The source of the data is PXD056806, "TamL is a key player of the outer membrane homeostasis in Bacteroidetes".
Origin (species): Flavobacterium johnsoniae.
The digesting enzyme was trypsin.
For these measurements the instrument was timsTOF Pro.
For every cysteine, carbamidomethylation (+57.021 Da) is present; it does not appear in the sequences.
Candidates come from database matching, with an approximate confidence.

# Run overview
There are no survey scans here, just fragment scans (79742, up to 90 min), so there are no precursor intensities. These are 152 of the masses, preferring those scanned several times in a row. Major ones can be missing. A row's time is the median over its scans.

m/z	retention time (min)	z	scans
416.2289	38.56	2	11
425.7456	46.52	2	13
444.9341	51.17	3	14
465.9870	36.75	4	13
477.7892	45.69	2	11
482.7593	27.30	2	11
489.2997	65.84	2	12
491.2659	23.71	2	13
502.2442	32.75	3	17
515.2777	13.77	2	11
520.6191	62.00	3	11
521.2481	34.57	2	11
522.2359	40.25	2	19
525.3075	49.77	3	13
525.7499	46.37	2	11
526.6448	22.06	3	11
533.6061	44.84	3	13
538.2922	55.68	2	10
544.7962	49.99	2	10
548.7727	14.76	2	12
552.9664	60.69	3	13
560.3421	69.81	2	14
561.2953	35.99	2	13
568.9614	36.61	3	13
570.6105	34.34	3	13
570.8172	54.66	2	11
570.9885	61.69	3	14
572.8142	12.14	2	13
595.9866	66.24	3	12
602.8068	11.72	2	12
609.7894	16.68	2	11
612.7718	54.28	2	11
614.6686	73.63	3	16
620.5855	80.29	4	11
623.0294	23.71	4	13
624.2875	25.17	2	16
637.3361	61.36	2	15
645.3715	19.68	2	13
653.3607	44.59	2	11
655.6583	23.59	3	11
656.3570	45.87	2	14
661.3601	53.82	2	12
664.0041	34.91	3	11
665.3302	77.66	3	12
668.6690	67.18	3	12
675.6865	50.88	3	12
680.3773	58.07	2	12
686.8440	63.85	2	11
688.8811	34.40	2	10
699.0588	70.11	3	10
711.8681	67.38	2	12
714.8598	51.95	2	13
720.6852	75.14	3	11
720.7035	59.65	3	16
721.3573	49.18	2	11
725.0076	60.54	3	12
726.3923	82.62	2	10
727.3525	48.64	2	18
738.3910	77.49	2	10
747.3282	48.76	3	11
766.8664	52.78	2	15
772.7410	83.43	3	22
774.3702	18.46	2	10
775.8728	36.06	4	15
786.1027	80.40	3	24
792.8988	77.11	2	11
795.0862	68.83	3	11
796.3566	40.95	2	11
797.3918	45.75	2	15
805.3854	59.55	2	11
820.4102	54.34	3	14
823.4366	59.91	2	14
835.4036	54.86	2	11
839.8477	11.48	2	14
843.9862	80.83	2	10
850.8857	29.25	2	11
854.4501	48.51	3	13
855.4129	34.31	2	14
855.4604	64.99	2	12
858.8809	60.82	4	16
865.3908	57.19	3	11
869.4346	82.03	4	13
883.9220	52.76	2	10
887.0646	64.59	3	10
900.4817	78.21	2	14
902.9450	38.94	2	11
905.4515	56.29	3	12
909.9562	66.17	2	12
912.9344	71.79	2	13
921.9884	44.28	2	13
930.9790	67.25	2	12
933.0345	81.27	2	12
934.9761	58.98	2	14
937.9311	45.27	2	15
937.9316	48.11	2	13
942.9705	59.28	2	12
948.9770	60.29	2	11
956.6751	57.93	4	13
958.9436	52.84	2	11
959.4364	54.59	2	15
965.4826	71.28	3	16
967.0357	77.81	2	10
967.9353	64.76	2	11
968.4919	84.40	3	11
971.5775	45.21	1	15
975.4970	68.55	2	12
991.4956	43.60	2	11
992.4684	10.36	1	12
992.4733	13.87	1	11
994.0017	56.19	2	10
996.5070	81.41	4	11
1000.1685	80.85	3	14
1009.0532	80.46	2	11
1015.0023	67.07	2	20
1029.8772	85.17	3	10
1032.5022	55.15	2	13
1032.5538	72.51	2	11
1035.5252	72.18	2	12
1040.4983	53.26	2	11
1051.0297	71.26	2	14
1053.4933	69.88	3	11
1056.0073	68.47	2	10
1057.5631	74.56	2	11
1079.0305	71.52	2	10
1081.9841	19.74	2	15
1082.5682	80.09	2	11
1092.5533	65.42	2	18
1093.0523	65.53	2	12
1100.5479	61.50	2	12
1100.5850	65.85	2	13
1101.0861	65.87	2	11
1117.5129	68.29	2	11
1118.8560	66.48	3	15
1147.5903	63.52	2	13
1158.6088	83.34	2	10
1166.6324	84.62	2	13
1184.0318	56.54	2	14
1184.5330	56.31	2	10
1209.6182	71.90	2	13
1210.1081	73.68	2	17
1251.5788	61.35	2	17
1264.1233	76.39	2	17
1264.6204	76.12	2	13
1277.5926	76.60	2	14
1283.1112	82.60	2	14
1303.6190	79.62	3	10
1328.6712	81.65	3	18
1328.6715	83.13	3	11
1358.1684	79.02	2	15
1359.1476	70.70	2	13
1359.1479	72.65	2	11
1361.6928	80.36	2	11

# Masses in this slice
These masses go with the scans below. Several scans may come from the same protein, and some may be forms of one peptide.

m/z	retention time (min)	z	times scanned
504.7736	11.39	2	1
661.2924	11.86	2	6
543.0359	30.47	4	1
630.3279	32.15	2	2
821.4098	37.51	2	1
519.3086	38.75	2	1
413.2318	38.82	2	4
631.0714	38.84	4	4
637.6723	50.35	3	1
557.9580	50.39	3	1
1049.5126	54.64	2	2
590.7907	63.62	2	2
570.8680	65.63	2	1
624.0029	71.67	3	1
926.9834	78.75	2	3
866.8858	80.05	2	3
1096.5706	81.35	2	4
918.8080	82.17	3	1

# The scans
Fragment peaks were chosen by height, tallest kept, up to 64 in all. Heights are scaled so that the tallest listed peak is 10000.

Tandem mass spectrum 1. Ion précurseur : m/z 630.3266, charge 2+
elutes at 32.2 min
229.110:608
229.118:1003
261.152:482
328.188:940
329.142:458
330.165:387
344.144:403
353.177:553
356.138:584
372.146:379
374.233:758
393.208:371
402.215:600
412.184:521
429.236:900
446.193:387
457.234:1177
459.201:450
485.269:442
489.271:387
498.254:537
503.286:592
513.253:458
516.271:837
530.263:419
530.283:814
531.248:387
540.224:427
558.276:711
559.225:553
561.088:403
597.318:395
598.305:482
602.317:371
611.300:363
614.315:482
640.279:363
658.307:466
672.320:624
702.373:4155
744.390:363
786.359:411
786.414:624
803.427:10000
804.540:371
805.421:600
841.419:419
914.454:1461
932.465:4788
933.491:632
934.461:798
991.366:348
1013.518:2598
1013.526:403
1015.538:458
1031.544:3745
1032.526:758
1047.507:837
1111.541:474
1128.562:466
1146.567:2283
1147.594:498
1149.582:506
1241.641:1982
Top candidate: IDVETAQEINK
P(correct): 99%
Ion assignments: 261.152: y2; 374.233: y3; 503.286: y4; 702.373: y6; 803.427: y7; 402.215: y7++; 932.465: y8; 1031.544: y9; 516.271: y9++; 1146.567: y10; 229.118: b2; 328.188: b3; 457.234: b4; 558.276: b5; 485.269: y4-H2O; 614.315: y5-NH3; 786.414: y7-NH3; 393.208: y7-H2O++; 914.454: y8-H2O; 1013.526: y9-H2O; 1128.562: y10-H2O; 611.300: b6-H2O; 429.236: a4; 530.283: a5; 330.165: int(VET); 344.144: int(DVE)

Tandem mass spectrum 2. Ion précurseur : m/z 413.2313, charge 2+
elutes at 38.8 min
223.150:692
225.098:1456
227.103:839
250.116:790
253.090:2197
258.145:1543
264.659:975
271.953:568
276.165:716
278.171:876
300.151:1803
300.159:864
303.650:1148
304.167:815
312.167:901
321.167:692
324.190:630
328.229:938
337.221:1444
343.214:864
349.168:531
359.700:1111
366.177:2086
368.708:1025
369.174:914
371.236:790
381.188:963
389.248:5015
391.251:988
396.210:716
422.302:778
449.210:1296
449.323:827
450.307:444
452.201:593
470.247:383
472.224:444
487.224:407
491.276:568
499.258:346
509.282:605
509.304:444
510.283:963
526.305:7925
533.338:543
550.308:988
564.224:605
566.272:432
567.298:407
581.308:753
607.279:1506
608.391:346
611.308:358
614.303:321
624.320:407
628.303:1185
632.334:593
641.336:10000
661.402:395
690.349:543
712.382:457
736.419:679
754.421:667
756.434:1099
Top candidate: ALDHITR
P(correct): 95%
Ion assignments: 276.165: y2; 389.248: y3; 526.305: y4; 641.336: y5; 321.167: y5++; 754.421: y6; 300.159: b3; 550.308: b5; 371.236: y3-H2O; 509.282: y4-NH3; 624.320: y5-NH3; 312.167: y5-H2O++; 736.419: y6-H2O; 368.708: y6-H2O++; 225.098: int(DH-CO); 253.090: int(DH); 366.177: int(LDH)

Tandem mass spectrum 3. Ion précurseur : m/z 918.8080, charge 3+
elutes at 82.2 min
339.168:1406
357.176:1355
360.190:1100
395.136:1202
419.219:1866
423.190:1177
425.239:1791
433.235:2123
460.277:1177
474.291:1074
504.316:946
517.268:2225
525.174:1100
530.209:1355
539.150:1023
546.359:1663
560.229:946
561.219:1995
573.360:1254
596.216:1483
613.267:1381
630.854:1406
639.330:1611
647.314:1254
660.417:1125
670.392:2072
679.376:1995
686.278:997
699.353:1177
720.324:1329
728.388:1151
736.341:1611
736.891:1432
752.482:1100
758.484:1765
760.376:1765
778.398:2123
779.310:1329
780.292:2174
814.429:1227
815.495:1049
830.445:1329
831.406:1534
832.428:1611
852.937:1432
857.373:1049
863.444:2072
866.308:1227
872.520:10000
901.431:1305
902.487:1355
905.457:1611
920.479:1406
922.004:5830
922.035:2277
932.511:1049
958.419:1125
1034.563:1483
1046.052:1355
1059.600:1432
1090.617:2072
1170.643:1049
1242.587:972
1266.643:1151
Top candidate: TISEAYLAALACDPTSAFGGVLIANTK
P(correct): 90%
Ion assignments: 433.235: y4; 758.484: y7; 815.495: y8; 872.520: y9; 1090.617: y11; 778.398: b7; 920.479: b9; 630.854: y13-H2O++; 679.376: y14-H2O++; 736.891: y15-H2O++; 647.314: b6-H2O; 760.376: b7-H2O; 357.176: int(PTSA)

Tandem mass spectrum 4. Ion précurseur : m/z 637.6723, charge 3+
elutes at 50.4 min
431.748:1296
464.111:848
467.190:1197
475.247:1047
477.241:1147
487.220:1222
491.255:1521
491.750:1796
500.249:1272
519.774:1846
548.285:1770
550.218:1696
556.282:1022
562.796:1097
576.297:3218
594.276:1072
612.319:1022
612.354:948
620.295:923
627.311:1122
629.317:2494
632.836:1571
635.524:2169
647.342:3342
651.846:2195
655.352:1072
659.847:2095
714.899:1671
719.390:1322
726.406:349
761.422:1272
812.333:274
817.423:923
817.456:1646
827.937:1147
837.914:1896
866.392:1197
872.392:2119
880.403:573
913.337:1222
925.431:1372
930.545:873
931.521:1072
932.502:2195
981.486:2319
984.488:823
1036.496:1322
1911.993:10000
Top candidate: (pyro)-QKENKPCILGLATGSSPK
P(correct): 90%
Ion assignments: 475.247: y5; 576.297: y6; 647.342: y7; 817.456: y9; 714.899: y14++; 981.486: b8; 632.836: b11++; 629.317: y7-H2O; 827.937: y16-NH3++; 659.847: b12-NH3++

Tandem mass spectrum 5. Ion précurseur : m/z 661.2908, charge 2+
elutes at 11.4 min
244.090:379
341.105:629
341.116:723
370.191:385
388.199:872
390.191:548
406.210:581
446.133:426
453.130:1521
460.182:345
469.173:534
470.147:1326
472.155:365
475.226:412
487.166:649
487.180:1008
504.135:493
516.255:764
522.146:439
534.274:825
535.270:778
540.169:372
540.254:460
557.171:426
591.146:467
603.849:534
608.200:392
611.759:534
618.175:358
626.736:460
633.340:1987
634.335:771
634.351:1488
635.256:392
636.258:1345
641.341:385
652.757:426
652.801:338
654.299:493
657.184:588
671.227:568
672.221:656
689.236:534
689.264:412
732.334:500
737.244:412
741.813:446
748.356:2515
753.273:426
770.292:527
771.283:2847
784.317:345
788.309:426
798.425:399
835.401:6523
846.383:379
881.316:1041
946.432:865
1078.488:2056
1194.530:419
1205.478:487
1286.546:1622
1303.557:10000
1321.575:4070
Top candidate: QDNESDVQQMK
P(correct): 99%
Ion assignments: 406.210: y3; 534.274: y4; 633.340: y5; 748.356: y6; 835.401: y7; 1078.488: y9; 244.090: b2; 487.180: b4; 689.236: b6; 788.309: b7; 388.199: y3-H2O; 946.432: y8-H2O; 341.105: b3-NH3; 469.173: b4-H2O; 470.147: b4-NH3; 671.227: b6-H2O; 672.221: b6-NH3; 770.292: b7-H2O; 771.283: b7-NH3; 1321.575: precursor

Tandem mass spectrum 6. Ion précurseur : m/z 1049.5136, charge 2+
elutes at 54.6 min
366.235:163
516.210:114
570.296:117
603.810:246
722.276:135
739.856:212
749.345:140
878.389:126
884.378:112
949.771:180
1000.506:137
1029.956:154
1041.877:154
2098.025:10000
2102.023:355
Top candidate: RFENINTVVFENSNEASK
P(correct): 60%
Ion assignments: 749.345: y7; 878.389: y8; 2098.025: precursor

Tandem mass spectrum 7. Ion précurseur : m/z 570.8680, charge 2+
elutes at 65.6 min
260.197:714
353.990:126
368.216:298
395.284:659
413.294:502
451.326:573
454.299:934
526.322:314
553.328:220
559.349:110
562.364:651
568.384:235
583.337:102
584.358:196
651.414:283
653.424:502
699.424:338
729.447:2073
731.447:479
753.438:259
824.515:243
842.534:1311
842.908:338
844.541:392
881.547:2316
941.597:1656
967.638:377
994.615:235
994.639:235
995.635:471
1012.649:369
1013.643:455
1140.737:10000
Top candidate: KAVLGLALDLK
P(correct): 99%
Ion assignments: 260.197: y2; 559.349: y5; 729.447: y7; 842.534: y8; 941.597: y9; 1012.649: y10; 653.424: b7; 881.547: b9; 994.639: b10; 824.515: y8-H2O; 562.364: precursor-NH3++; 1140.737: precursor

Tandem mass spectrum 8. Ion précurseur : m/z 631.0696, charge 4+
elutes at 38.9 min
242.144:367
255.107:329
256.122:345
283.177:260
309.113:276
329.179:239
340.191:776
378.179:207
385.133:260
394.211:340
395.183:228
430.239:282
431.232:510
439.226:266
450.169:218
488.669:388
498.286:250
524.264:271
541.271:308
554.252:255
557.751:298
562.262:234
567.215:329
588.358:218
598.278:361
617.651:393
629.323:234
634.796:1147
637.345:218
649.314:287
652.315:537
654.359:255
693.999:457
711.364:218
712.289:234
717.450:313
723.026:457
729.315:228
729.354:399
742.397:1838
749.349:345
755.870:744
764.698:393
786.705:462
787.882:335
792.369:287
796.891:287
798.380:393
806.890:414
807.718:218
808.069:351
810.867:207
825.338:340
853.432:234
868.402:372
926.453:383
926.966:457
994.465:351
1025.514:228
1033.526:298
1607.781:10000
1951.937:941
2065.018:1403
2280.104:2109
Top candidate: LQNTITGWPGGKPNAEDANRPER
P(correct): 90%
Ion assignments: 742.397: y6; 634.796: y11++; 755.870: y14++; 1607.781: y15; 1951.937: y18; 2065.018: y19; 2280.104: y21; 439.226: b4-H2O; 711.364: b7-NH3; 283.177: int(GKP); 329.179: int(NTI)

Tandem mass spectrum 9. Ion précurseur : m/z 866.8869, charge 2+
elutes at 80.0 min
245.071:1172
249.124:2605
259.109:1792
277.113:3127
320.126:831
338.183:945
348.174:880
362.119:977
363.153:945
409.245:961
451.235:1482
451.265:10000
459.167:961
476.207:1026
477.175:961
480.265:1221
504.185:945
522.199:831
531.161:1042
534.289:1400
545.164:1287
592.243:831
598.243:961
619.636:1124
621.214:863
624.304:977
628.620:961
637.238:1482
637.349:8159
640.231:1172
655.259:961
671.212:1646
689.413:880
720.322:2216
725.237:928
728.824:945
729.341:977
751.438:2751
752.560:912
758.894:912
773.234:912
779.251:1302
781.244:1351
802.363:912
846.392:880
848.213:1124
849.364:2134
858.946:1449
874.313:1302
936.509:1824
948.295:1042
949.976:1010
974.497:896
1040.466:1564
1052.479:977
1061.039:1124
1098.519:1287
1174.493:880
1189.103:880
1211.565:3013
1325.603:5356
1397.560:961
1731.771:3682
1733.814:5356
Top candidate: EFMNDCWLWLYR
P(correct): 99%
Ion assignments: 338.183: y2; 451.265: y3; 637.349: y4; 936.509: y6; 1211.565: y8; 1325.603: y9; 728.824: y10++; 802.363: y11++; 277.113: b2; 522.199: b4; 637.238: b5; 720.322: y10-NH3++; 259.109: b2-H2O; 504.185: b4-H2O; 779.251: b6-H2O; 249.124: a2

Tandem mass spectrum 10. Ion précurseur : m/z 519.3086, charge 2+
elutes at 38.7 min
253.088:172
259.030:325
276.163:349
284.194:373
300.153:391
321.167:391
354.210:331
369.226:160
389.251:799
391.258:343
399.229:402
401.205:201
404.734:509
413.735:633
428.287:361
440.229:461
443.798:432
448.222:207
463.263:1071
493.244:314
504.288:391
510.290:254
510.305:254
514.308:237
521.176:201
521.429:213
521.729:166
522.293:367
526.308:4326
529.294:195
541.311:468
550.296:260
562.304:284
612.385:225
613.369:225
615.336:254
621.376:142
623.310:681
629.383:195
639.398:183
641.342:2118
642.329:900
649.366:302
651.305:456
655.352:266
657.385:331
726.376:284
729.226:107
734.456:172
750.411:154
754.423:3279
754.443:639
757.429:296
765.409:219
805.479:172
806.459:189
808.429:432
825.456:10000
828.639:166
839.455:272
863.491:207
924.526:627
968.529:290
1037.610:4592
Compared with scan 2, this peptide measures about 212.15 Da heavier. The peaks in common include scan 2's y2, y3, y4, y5, y5++ and y6.
Top candidate: LVALDHITR
P(correct): 99%
Ion assignments: 276.163: y2; 389.251: y3; 526.308: y4; 641.342: y5; 321.167: y5++; 754.423: y6; 825.456: y7; 924.526: y8; 284.194: b3; 649.366: b6; 863.491: b8; 808.429: y7-NH3; 510.305: precursor-H2O++; 1037.610: precursor; 300.153: int(ALD)

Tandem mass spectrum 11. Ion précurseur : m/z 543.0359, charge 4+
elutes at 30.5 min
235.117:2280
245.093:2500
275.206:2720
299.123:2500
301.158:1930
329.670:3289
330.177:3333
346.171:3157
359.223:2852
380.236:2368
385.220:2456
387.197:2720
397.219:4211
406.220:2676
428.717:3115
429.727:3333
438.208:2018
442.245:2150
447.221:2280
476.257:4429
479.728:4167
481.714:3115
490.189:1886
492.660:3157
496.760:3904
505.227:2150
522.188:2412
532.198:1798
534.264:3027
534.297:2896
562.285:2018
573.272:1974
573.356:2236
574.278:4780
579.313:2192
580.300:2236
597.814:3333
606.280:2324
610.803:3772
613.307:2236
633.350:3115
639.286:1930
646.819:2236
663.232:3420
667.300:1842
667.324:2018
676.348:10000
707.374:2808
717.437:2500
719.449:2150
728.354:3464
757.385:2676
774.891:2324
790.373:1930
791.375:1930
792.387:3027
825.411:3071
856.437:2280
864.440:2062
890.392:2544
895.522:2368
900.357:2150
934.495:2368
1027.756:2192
Top candidate: IKPHQIYAAGDLADPHGTHK
P(correct): 90%
Ion assignments: 385.220: y3; 442.245: y4; 676.348: y6; 791.375: y7; 574.278: y11++; 717.437: b6; 359.223: b6++; 597.814: b11++; 864.440: b16++; 329.670: y6-H2O++; 476.257: int(PHQI)

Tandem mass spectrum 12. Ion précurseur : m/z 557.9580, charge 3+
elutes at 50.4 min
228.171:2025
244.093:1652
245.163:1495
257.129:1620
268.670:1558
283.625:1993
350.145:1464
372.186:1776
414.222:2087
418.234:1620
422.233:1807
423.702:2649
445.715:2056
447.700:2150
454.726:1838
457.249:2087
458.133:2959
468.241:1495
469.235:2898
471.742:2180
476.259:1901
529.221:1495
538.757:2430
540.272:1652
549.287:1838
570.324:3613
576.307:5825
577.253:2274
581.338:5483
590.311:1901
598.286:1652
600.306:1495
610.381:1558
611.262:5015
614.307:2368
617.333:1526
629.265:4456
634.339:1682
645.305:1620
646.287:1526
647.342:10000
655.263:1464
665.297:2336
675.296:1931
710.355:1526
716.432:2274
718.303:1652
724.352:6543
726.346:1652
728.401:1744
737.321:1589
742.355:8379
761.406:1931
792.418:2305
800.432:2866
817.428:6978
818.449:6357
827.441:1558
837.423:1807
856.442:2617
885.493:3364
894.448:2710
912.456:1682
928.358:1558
Against scan 4, this peptide measures about 239.14 Da lighter. Shared peaks include that scan's y6 and y7. Moved by the same mass: that scan's b8 to 742.355 (b6 here).
Top candidate: ENKPCILGLATGSSPK
P(correct): 90%
Ion assignments: 418.234: y4; 576.307: y6; 647.342: y7; 817.428: y9; 244.093: b2; 372.186: b3; 469.235: b4; 629.265: b5; 742.355: b6; 912.456: b8; 457.249: y5-H2O; 611.262: b5-H2O; 724.352: b6-H2O; 837.423: b7-H2O; 894.448: b8-H2O; 540.272: b10-NH3++; 590.311: b11-H2O++

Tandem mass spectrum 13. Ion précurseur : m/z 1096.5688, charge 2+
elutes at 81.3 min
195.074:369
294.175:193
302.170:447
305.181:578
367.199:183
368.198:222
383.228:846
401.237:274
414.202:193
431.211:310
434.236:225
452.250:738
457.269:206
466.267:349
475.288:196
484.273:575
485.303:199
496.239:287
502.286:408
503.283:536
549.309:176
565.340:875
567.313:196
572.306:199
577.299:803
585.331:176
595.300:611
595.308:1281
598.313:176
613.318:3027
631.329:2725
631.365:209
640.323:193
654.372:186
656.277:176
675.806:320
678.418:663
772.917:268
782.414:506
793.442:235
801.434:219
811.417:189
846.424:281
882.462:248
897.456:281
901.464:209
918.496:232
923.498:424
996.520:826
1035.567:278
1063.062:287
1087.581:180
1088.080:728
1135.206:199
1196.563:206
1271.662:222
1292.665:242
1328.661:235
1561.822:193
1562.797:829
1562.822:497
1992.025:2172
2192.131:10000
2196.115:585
Top candidate: TVTVTEPTAQEIEDLIFASK
P(correct): 99%
Ion assignments: 305.181: y3; 452.250: y4; 565.340: y5; 678.418: y6; 793.442: y7; 1035.567: y9; 1292.665: y11; 1561.822: y14; 1992.025: y18; 996.520: y18++; 302.170: b3; 401.237: b4; 502.286: b5; 631.329: b6; 434.236: y4-H2O; 383.228: b4-H2O; 484.273: b5-H2O; 613.318: b6-H2O; 811.417: b8-H2O; 882.462: b9-H2O; 1087.581: precursor-H2O++; 2192.131: precursor; 431.211: int(TVTE)

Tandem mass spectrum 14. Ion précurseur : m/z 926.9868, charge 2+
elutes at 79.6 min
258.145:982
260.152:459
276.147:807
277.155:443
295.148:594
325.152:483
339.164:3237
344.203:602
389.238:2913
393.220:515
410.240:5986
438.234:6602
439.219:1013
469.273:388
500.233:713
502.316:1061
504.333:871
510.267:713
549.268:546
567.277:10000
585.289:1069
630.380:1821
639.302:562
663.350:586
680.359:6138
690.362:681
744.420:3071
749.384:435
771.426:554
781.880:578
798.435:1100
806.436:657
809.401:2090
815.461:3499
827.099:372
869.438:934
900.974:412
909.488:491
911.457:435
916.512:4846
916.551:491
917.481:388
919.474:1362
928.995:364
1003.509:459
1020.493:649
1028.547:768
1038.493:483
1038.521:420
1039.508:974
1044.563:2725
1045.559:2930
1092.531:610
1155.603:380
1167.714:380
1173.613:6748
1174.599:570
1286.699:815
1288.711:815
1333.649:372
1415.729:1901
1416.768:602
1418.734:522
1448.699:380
Top candidate: (pyro)-QINVELEQTANQLIEK
P(correct): 99%
Ion assignments: 389.238: y3; 502.316: y4; 630.380: y5; 744.420: y6; 815.461: y7; 916.512: y8; 1044.563: y9; 1173.613: y10; 1286.699: y11; 1415.729: y12; 339.164: b3; 438.234: b4; 567.277: b5; 680.359: b6; 809.401: b7; 1038.521: b9; 258.145: y2-H2O; 798.435: y7-NH3; 1155.603: y10-H2O; 749.384: y13-NH3++; 549.268: b5-H2O; 1020.493: b9-H2O; 1092.531: b10-NH3; 1333.649: b12-H2O; 410.240: a4; 469.273: int(NQLI); 500.233: int(ELEQ); 1045.559: y9 13C

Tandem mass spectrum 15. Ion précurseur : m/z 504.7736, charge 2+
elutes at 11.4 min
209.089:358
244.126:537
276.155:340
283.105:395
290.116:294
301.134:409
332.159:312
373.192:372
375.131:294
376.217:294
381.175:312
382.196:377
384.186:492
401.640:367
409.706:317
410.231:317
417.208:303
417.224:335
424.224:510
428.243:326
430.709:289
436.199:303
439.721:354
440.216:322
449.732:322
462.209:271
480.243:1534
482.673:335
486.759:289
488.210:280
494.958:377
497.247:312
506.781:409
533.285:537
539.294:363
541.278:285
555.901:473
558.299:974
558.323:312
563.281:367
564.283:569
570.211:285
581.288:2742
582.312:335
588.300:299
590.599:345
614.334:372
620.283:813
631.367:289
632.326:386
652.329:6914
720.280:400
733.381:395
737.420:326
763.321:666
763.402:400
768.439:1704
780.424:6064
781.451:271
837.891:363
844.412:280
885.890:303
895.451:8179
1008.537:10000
Top candidate: IDKATGFEK
P(correct): 99%
Ion assignments: 276.155: y2; 480.243: y4; 581.288: y5; 652.329: y6; 780.424: y7; 895.451: y8; 428.243: b4; 733.381: b7; 563.281: y5-H2O; 763.402: y7-NH3; 382.196: y7-NH3++; 439.721: y8-NH3++; 844.412: b8-H2O; 1008.537: precursor

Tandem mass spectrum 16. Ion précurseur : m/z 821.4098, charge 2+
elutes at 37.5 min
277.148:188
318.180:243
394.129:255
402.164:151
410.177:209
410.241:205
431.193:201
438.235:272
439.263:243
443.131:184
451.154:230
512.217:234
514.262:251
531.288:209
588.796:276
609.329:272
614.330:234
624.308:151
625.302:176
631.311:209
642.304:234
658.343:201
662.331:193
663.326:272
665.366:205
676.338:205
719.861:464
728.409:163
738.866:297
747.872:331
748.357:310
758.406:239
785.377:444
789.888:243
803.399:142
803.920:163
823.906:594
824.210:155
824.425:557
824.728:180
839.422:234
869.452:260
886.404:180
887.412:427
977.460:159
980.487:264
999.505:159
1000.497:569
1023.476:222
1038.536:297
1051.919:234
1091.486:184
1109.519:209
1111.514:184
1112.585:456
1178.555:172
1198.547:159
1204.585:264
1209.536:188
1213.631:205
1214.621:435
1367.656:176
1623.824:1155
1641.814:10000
Top candidate: FGIKSEEADNIYQK
P(correct): 90%
Ion assignments: 438.235: y3; 665.366: y5; 980.487: y8; 1109.519: y9; 747.872: y13++; 318.180: b3; 977.460: b9; 1091.486: b10; 1204.585: b11; 1367.656: b12; 748.357: b13++; 1178.555: y10-H2O; 738.866: y13-H2O++; 1641.814: precursor

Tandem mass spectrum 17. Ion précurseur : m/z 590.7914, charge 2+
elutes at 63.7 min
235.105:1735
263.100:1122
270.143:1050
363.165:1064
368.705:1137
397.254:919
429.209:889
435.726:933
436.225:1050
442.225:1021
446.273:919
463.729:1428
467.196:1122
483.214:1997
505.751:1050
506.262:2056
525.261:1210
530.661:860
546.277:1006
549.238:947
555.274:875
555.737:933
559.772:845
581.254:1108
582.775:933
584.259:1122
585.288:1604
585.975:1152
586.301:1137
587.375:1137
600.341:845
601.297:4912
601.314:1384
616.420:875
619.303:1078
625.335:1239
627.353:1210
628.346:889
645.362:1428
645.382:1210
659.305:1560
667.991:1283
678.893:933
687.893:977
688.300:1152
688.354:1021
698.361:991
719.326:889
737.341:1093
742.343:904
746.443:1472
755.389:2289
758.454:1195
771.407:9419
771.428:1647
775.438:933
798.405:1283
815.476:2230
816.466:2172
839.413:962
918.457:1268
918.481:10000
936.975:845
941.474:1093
Top candidate: DFFGLNNTPR
P(correct): 90%
Ion assignments: 601.297: y5; 771.407: y7; 918.481: y8; 263.100: b2; 467.196: b4; 235.105: a2

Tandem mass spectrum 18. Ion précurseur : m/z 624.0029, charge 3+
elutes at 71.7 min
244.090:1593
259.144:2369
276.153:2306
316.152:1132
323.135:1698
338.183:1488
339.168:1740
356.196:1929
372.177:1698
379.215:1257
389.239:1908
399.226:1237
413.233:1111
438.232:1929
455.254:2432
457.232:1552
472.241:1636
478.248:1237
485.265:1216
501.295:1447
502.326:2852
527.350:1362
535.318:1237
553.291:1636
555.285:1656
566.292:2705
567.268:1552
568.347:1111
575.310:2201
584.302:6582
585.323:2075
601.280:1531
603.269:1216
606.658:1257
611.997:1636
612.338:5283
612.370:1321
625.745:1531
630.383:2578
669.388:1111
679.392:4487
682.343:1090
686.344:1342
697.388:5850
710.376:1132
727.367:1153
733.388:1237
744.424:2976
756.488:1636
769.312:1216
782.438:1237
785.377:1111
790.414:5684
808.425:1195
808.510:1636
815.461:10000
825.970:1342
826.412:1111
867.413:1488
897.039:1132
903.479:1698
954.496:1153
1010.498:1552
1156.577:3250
Relative to scan 14, this peptide measures about 17.03 Da heavier. Shared peaks include that scan's y3, y4, y5, y6 and y7. Moved by the same mass: scan 14's b3 to 356.196, b4 to 455.254, b5 to 584.302, b6 to 697.388.
Top candidate: QINVELEQTANQLIEK
P(correct): 99%
Ion assignments: 276.153: y2; 389.239: y3; 502.326: y4; 630.383: y5; 744.424: y6; 815.461: y7; 356.196: b3; 455.254: b4; 584.302: b5; 697.388: b6; 954.496: b8; 612.370: y5-H2O; 399.226: y7-H2O++; 1156.577: y10-NH3; 338.183: b3-H2O; 339.168: b3-NH3; 438.232: b4-NH3; 566.292: b5-H2O; 567.268: b5-NH3; 808.425: b7-H2O; 669.388: a6; 372.177: int(ELE); 472.241: int(LEQT)

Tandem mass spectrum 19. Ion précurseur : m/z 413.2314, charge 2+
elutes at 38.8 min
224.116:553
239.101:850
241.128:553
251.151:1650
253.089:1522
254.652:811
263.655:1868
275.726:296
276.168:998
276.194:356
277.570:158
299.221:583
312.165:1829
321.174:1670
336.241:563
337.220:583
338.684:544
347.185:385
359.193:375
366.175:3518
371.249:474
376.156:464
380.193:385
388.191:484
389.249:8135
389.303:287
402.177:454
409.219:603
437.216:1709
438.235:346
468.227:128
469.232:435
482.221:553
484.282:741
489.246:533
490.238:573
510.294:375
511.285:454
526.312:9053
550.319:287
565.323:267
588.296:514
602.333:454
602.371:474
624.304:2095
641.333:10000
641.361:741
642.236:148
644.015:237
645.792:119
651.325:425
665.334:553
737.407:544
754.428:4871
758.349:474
Same precursor as scan 2 and at about the same time. Recurring here: that scan's y2, y3, y4, y5, y5++ and y6.
Top candidate: ALDHITR
P(correct): 98%
Ion assignments: 276.168: y2; 389.249: y3; 526.312: y4; 263.655: y4++; 641.333: y5; 321.174: y5++; 754.428: y6; 437.216: b4; 254.652: y4-H2O++; 624.304: y5-NH3; 312.165: y5-H2O++; 737.407: y6-NH3; 409.219: a4; 251.151: int(HI)

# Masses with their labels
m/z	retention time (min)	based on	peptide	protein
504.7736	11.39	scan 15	IDKATGFEK	Glucosamine-6-phosphate deaminase (A5FHB8)
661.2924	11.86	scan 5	QDNESDVQQMK	purH
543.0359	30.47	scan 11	IKPHQIYAAGDLADPHGTHK	Glucosamine-6-phosphate deaminase (A5FHB8)
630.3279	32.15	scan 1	IDVETAQEINK	purH
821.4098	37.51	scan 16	FGIKSEEADNIYQK	Glucosamine-6-phosphate deaminase (A5FHB8)
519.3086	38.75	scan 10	LVALDHITR	Glucosamine-6-phosphate deaminase (A5FHB8)
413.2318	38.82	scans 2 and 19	ALDHITR	Glucosamine-6-phosphate deaminase (A5FHB8)
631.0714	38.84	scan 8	LQNTITGWPGGKPNAEDANRPER	Glucosamine-6-phosphate deaminase (A5FHB8)
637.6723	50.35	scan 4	(pyro)-QKENKPCILGLATGSSPK	Glucosamine-6-phosphate deaminase (A5FHB8)
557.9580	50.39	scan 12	ENKPCILGLATGSSPK	Glucosamine-6-phosphate deaminase (A5FHB8)
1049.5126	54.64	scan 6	RFENINTVVFENSNEASK (uncertain)	Glucosamine-6-phosphate deaminase (A5FHB8), if the peptide is right
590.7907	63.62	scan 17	DFFGLNNTPR	Glucosamine-6-phosphate deaminase (A5FHB8)
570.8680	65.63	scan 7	KAVLGLALDLK	Glucosamine-6-phosphate deaminase (A5FHB8)
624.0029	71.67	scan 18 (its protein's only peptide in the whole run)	QINVELEQTANQLIEK	Uncharacterized protein (A0A1J7BWW3) (rests on one peptide)
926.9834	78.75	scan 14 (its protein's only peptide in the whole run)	(pyro)-QINVELEQTANQLIEK	Uncharacterized protein (A0A1J7BWW3) (rests on one peptide)
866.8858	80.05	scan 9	EFMNDCWLWLYR	Glucosamine-6-phosphate deaminase (A5FHB8)
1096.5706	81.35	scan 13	TVTVTEPTAQEIEDLIFASK	purH
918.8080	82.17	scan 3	TISEAYLAALACDPTSAFGGVLIANTK	purH

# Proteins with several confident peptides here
- Scans 1, 3, 5 and 13: 4 peptides of Bifunctional purine biosynthesis protein PurH (purH, A0A1M5GMY3). These scans cover residues 92-102, 290-327 and 391-410 of its 517 residues.
- Scans 2, 4, 7, 8, 9, 10, 11, 12, 15, 16, 17 and 19: 11 peptides of Glucosamine-6-phosphate deaminase (Fjoh_2381, A5FHB8). These scans cover residues 6-14, 46-63, 178-186, 192-201, 286-296, 333-355, 422-435, 512-531 and 548-559 of its 642 residues. Scan 6 may belong here too.